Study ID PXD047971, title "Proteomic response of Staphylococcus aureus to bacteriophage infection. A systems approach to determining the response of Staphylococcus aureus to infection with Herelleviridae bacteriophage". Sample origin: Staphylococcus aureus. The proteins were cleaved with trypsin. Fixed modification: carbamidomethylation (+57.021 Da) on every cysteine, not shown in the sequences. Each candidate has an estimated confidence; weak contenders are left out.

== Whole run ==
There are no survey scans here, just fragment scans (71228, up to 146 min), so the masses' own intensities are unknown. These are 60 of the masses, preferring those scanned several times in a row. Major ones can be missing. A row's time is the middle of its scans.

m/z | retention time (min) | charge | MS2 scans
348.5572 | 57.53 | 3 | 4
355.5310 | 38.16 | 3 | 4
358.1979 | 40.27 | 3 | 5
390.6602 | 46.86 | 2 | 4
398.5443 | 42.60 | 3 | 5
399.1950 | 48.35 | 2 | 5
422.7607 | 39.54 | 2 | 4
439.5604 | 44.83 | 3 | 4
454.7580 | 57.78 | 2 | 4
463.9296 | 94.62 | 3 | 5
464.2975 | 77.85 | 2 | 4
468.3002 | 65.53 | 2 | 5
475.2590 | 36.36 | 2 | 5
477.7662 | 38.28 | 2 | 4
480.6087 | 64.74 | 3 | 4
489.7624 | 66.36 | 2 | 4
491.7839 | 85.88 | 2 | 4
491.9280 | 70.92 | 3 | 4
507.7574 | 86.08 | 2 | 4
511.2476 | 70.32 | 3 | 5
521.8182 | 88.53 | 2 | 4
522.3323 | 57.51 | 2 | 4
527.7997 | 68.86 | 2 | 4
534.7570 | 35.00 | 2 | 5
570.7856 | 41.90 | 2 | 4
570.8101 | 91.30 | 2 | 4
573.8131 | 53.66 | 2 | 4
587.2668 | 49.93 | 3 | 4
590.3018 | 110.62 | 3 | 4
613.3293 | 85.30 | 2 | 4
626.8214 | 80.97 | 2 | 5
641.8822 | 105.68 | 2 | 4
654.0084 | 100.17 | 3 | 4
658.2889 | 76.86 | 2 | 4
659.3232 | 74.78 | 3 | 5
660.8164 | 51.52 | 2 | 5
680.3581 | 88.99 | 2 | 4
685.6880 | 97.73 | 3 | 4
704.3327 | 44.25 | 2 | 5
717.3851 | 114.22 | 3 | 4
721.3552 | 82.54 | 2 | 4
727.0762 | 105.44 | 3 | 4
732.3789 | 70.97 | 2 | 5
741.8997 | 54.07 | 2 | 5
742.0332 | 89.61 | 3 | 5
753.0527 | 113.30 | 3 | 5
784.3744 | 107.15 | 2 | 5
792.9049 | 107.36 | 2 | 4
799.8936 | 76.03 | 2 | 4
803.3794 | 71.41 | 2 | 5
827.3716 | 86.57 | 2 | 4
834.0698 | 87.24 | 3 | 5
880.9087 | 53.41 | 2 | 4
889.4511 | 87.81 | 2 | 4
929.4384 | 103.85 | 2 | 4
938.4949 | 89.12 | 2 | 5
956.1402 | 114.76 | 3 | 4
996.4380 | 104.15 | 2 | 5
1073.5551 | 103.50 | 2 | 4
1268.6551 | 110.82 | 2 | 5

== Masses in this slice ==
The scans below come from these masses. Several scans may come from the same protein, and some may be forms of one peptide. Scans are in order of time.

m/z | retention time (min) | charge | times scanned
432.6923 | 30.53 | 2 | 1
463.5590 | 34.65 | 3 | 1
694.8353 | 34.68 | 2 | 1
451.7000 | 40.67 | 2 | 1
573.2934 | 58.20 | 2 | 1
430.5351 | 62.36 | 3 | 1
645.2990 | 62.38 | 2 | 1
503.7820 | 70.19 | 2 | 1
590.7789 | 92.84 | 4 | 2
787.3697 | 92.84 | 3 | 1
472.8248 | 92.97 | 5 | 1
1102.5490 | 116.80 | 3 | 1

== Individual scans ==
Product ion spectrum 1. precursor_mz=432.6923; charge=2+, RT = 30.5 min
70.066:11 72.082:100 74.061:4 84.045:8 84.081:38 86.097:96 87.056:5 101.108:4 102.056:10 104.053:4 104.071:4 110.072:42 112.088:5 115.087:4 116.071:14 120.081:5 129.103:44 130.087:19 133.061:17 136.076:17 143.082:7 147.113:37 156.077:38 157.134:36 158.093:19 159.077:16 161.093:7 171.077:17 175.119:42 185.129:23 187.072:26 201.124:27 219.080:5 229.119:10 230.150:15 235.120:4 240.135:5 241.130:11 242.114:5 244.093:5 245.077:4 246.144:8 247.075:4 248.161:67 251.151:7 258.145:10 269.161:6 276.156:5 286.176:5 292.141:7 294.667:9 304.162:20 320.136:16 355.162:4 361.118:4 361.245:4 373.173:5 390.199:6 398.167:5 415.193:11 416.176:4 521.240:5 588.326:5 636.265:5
Ions assigned: 72.08 imm(V), 129.10 y1-H2O, 84.08 imm(K-NH3), 147.11 y1, 201.12 a2, 130.09 y1-NH3, 229.12 b2, 102.06 imm(E), 258.15 y2-H2O, 84.05 imm(E-H2O), 390.20 y3, 276.16 y2, 373.17 y3-NH3, 636.27 y5, 87.06 imm(N), 521.24 y4, 101.11 imm(K), 104.05 imm(M), 361.12 int. DMN
Likeliest peptide: VEDMNEK
ID confidence: confident

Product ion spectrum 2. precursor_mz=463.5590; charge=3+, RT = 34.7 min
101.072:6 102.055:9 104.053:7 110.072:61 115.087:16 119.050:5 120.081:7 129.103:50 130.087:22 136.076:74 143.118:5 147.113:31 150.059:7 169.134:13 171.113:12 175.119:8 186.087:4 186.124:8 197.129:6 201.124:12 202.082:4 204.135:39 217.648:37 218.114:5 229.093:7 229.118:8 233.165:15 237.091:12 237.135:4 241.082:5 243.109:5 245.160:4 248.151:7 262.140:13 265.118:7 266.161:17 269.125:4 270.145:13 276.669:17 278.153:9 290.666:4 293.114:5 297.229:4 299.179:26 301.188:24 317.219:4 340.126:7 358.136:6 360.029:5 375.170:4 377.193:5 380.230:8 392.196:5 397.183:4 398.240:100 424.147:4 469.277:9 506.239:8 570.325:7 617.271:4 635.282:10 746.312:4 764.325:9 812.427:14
Ions assigned: 136.08 imm(Y), 110.07 imm(H), 129.10 y1-H2O, 147.11 y1, 130.09 y1-NH3, 266.16 b2, 635.28 y5, 764.33 y6, 102.06 imm(E), 278.15 y2, 506.24 y4, 104.05 imm(M), 340.13 int. ENN-H2O, 248.15 b2-H2O, 358.14 int. ENN, 392.20 y3, 746.31 y6-H2O, 617.27 y5-H2O, 375.17 y3-NH3
Likeliest peptide: HKPVYEENNMK
ID confidence: confident

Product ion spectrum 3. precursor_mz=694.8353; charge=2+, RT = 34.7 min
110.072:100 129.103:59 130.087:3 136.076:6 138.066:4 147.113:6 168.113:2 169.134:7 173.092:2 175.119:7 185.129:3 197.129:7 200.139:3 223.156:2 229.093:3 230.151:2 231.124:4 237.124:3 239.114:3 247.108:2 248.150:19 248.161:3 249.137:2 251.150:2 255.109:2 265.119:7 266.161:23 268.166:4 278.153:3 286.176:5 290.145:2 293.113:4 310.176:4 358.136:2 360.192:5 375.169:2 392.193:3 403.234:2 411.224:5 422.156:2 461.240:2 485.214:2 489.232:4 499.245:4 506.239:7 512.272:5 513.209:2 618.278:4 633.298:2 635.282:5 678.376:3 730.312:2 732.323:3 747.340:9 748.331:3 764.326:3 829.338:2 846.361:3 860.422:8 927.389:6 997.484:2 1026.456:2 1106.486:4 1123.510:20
The same neutral mass as scan 2, at another charge and at about the same time. Shared peaks include scan 2's b2, y1, y2, y3, y4, y5 and y6.
Ions assigned: 110.07 imm(H), 129.10 y1-H2O, 266.16 b2, 1123.51 y9, 248.15 b2-H2O, 169.13 int. PV-CO, 506.24 y4, 265.12 int. YE-CO, 197.13 int. PV, 147.11 y1, 136.08 imm(Y), 927.39 y7, 635.28 y5, 360.19 int. PVY, 1106.49 y9-NH3, 293.11 int. YE, 489.23 int. PVYE, 618.28 int. PVYEE, 499.25 b8^2+, 130.09 y1-NH3, 764.33 y6, 732.32 int. PVYEEN, 278.15 y2, 392.19 y3, 229.09 int. NN, 997.48 b8, 422.16 int. YEE, 1026.46 y8, 249.14 b2-NH3, 358.14 int. ENN, 375.17 y3-NH3
Likeliest peptide: HKPVYEENNMK
ID confidence: confident

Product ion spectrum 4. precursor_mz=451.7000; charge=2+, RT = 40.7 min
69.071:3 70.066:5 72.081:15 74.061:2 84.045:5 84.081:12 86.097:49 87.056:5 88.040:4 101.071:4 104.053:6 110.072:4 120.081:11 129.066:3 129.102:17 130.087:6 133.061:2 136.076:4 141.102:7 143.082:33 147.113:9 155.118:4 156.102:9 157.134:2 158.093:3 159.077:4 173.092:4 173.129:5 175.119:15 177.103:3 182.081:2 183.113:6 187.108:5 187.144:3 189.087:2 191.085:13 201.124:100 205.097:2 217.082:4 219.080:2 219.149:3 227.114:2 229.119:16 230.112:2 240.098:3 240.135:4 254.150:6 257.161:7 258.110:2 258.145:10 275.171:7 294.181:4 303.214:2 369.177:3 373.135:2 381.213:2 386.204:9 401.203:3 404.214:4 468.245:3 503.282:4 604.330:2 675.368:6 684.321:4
Ions assigned: 129.10 y1-H2O, 191.09 a2, 84.08 imm(K-NH3), 120.08 imm(F), 147.11 y1, 130.09 y1-NH3, 104.05 imm(M), 84.05 imm(E-H2O), 294.18 y2, 684.32 y6, 468.25 y4, 219.08 b2, 381.21 y3
Likeliest peptide: SMSESSFK
ID confidence: fairly confident

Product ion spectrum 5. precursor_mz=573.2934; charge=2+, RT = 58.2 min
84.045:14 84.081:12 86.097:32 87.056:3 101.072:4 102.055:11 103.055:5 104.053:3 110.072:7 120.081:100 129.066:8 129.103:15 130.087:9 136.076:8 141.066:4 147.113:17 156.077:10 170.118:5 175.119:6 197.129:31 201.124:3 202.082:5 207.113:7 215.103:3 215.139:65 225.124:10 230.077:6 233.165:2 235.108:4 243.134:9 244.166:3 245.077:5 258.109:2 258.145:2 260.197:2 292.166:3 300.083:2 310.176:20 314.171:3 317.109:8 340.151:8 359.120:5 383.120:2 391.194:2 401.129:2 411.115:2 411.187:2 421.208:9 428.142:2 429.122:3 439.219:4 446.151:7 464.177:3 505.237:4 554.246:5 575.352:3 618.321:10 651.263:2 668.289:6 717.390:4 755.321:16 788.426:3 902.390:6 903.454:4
Ions assigned: 215.14 a2, 86.10 imm(L/I), 84.05 imm(E-H2O), 102.06 a1, 225.12 b2-H2O, 618.32 y5, 243.13 b2, 340.15 b3-H2O, 175.12 y1, 717.39 y6, 903.45 y8, 505.24 y4, 788.43 y7, 87.06 imm(N), 391.19 y3, 411.19 b4-H2O
Likeliest peptide: EIDAVLNSER
ID confidence: confident

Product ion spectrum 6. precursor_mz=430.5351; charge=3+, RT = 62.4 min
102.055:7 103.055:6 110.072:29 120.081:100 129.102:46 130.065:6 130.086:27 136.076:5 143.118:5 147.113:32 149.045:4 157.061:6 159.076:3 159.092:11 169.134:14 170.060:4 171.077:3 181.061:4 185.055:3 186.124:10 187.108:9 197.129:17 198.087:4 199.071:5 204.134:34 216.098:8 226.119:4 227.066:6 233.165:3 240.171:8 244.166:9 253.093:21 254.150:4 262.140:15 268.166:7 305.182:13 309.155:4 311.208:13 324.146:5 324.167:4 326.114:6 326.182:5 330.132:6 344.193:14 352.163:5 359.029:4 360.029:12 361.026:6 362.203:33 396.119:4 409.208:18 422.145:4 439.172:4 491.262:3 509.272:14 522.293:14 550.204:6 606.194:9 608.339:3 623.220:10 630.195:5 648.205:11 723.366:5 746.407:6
Ions assigned: 120.08 imm(F), 129.10 y1-H2O, 204.13 y2, 362.20 y4, 147.11 y1, 110.07 imm(H), 130.09 y1-NH3, 253.09 int. HD, 344.19 y4-H2O, 509.27 y5, 305.18 y3, 159.09 imm(W), 186.12 y2-H2O, 187.11 y2-NH3, 216.10 a2, 102.06 imm(E), 550.20 b4-NH3, 227.07 b2-NH3, 324.15 int. WH, 723.37 y7, 352.16 int. HDV, 439.17 int. WHD, 159.08 int. GT, 608.34 y6, 491.26 y5-H2O
Likeliest peptide: NEWHDVFGTGK
ID confidence: confident

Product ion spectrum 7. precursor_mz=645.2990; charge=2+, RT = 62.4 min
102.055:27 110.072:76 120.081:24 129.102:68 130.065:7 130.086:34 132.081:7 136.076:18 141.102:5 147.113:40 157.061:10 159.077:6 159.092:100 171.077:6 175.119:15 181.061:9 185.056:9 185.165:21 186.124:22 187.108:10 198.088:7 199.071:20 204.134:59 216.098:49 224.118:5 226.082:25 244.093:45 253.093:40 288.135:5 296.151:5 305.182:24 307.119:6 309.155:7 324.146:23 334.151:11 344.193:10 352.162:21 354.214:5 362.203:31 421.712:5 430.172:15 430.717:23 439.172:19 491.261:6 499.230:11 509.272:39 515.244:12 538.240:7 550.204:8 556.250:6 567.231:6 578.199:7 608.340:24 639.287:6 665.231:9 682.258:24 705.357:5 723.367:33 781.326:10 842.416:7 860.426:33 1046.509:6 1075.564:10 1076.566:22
Same neutral mass as scan 6, in a different charge state and at about the same time. The peaks in common include scan 6's y1, y2, y3, y4, y5, y6 and y7.
Ions assigned: 159.09 imm(W), 110.07 imm(H), 129.10 y1-H2O, 204.13 y2, 216.10 a2, 244.09 b2, 253.09 int. HD, 147.11 y1, 509.27 y5, 130.09 y1-NH3, 860.43 y8, 723.37 y7, 362.20 y4, 102.06 imm(E), 226.08 b2-H2O, 608.34 y6, 682.26 b5, 120.08 imm(F), 305.18 y3, 430.72 y8^2+, 324.15 int. WH, 186.12 y2-H2O, 352.16 int. HDV, 439.17 int. WHD, 430.17 b3, 515.24 y9-NH3^2+, 499.23 int. HDVF, 187.11 y2-NH3, 781.33 b6, 344.19 y4-H2O, 665.23 b5-NH3, 550.20 b4-NH3, 538.24 int. WHDV, 842.42 y8-H2O, 491.26 y5-H2O, 1046.51 y9, 159.08 int. GT, 567.23 b4, 421.71 y8-H2O^2+, 705.36 y7-H2O, 296.15 int. WH-CO
Likeliest peptide: NEWHDVFGTGK
ID confidence: confident

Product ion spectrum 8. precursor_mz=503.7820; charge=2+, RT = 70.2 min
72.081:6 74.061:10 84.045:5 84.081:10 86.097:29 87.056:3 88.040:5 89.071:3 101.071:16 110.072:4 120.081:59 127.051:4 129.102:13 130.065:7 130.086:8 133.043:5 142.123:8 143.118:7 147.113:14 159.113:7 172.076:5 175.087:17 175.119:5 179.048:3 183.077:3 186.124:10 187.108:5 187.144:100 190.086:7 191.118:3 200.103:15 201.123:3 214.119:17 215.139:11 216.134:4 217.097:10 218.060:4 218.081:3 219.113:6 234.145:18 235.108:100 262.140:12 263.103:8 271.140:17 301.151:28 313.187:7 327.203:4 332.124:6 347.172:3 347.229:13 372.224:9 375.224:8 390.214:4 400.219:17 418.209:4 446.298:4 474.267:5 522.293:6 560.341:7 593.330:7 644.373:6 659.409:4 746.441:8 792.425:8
Ions assigned: 187.14 a2, 120.08 imm(F), 86.10 imm(L/I), 271.14 int. AQA, 101.07 imm(Q), 147.11 y1, 129.10 y1-H2O, 262.14 y2, 215.14 b2, 84.08 imm(K-NH3), 74.06 a1, 130.09 y1-NH3, 375.22 y3, 792.43 y7, 313.19 int. IAQ, 593.33 y5, 522.29 y4, 88.04 imm(D), 84.05 imm(Q-NH3), 418.21 int. AQAF, 347.17 int. QAF
Likeliest peptide: TIAQAFLDK
ID confidence: confident
Apparently also in the isolation window: DFSVNVISK, 2+, precursor 504.77. Ions: 234.15 y2, 263.10 b2, 347.23 y3, 446.30 y4, 560.34 y5, 659.41 y6, 746.44 y7

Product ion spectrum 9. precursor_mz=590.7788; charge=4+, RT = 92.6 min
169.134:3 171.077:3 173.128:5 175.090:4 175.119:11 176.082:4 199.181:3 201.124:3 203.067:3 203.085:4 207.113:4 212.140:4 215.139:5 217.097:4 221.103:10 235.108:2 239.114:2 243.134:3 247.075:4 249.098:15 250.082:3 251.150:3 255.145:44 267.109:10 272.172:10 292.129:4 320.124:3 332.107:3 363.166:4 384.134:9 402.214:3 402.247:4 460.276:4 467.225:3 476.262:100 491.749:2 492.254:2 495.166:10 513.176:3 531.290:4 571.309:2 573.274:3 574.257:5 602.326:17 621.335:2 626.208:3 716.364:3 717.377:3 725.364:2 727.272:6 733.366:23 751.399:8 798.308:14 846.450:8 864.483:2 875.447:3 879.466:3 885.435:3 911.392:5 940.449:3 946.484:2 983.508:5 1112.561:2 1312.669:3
Ions assigned: 733.37 y6, 602.33 y5, 249.10 b2-H2O, 175.12 y1, 495.17 b4-H2O, 267.11 b2, 384.13 int. HMD, 846.45 y7, 983.51 y8, 531.29 y4, 402.25 y3, 467.23 int. HSLE, 626.21 b5-H2O, 513.18 b4, 1312.67 y11, 716.36 y12-H2O^2+, 492.25 y8^2+, 725.36 y12^2+, 1112.56 y9, 239.11 a2
Likeliest peptide: EHMDMPGLHSLEHLMAENIR
ID confidence: confident

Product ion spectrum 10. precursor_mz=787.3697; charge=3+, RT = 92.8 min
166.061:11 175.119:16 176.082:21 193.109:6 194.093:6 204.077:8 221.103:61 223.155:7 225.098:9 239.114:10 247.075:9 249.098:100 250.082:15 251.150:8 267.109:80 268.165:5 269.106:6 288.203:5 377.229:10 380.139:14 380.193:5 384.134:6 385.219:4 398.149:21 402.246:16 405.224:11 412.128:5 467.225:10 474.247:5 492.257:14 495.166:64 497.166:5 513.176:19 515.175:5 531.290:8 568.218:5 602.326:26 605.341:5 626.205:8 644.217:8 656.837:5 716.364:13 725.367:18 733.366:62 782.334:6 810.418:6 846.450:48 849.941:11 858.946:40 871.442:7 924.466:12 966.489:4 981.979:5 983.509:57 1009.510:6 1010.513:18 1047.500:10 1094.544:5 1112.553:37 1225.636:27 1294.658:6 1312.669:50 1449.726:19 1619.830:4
The same neutral mass as scan 9, at another charge and at about the same time. Recurring here: scan 9's y5, y6, y7, y8, y8^2+, y9, y11 and y12^2+.
Ions assigned: 249.10 b2-H2O, 267.11 b2, 495.17 b4-H2O, 733.37 y6, 983.51 y8, 1312.67 y11, 846.45 y7, 858.95 y15^2+, 1112.55 y9, 1225.64 y10, 602.33 y5, 398.15 b3, 513.18 b4, 1449.73 y12, 725.37 y12^2+, 175.12 y1, 402.25 y3, 492.26 y8^2+, 380.14 b3-H2O, 716.36 y12-H2O^2+, 924.47 y16^2+, 849.94 y15-H2O^2+, 405.22 int. PGLH, 1047.50 y18^2+, 239.11 a2, 467.23 int. HSLE, 225.10 int. HS, 247.08 int. MD, 626.21 b5-H2O, 644.22 b5, 251.15 int. LH, 531.29 y4, 223.16 int. LH-CO, 384.13 int. HMD, 810.42 y14^2+, 269.11 int. HM, 1294.66 y11-H2O, 981.98 y17^2+, 656.84 y11^2+, 380.19 int. LEH, 268.17 int. PGL, 288.20 y2, 515.18 int. HMDM, 1094.54 y9-H2O, 605.34 int. PGLHSL, 1619.83 y14, 966.49 y8-NH3, 385.22 y3-NH3
Likeliest peptide: EHMDMPGLHSLEHLMAENIR
ID confidence: confident

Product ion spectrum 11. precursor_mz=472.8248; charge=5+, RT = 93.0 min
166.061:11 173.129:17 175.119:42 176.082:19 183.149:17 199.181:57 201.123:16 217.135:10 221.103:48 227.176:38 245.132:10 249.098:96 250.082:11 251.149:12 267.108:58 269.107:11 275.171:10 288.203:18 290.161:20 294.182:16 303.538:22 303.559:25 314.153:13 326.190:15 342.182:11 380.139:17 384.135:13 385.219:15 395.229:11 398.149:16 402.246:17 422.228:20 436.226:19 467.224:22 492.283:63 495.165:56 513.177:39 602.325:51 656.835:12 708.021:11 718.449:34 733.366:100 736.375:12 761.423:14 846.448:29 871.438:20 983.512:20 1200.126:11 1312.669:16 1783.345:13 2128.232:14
The same neutral mass as scan 10, at another charge and at about the same time. Recurring here: scan 10's y2, y3, y5, y6, y7, y8, y11 and y11^2+.
Ions assigned: 733.37 y6, 249.10 b2-H2O, 267.11 b2, 495.17 b4-H2O, 602.33 y5, 175.12 y1, 513.18 b4, 846.45 y7, 467.22 int. HSLE, 983.51 y8, 288.20 y2, 173.13 int. SL-CO, 380.14 b3-H2O, 402.25 y3, 398.15 b3, 1312.67 y11, 201.12 int. SL, 385.22 y3-NH3, 384.14 int. HMD, 656.84 y11^2+, 251.15 int. LH, 269.11 int. HM, 245.13 int. LM, 217.14 int. LM-CO
Likeliest peptide: EHMDMPGLHSLEHLMAENIR
ID confidence: confident

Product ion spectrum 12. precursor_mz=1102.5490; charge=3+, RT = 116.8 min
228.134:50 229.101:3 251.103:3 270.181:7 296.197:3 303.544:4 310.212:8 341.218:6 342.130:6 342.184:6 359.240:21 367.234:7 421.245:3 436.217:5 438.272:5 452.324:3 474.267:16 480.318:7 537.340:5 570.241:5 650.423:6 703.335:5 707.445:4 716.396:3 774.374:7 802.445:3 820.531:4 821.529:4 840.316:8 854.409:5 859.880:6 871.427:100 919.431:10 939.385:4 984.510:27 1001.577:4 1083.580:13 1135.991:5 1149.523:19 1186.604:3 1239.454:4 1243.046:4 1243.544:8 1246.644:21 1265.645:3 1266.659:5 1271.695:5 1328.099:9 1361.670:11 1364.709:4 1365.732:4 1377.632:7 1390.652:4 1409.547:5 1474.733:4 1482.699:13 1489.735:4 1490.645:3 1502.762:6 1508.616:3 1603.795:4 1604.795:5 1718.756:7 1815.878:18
Ions assigned: no ion series assigned
Likeliest peptide: no reliable match

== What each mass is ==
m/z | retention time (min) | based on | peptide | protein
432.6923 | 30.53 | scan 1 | VEDMNEK | Cystatin-like fold lipoprotein (C4TFC1)
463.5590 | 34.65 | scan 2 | HKPVYEENNMK | Cystatin-like fold lipoprotein (C4TFC1)
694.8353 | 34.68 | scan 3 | HKPVYEENNMK | Cystatin-like fold lipoprotein (C4TFC1)
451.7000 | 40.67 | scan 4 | SMSESSFK | Cystatin-like fold lipoprotein (C4TFC1)
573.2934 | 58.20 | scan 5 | EIDAVLNSER | Cystatin-like fold lipoprotein (C4TFC1)
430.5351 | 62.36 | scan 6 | NEWHDVFGTGK | luxS
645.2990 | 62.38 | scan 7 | NEWHDVFGTGK | luxS
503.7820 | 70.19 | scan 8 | TIAQAFLDK | luxS
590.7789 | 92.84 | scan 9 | EHMDMPGLHSLEHLMAENIR | luxS
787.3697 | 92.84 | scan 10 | EHMDMPGLHSLEHLMAENIR | luxS
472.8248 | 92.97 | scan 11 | EHMDMPGLHSLEHLMAENIR | luxS
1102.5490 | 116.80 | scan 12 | unlabelled | -

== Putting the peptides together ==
- Scans 1, 2, 3, 4 and 5: 4 peptides of Cystatin-like fold lipoprotein (BN1321_380017, C4TFC1). These scans cover residues 25-34, 36-43, 90-96 and 102-112 of its 113 residues.
- Scans 6, 7, 8, 9, 10 and 11: 3 peptides of S-ribosylhomocysteine lyase (luxS, P65329). These scans cover residues 48-67, 136-144 and 146-156 of its 156 residues.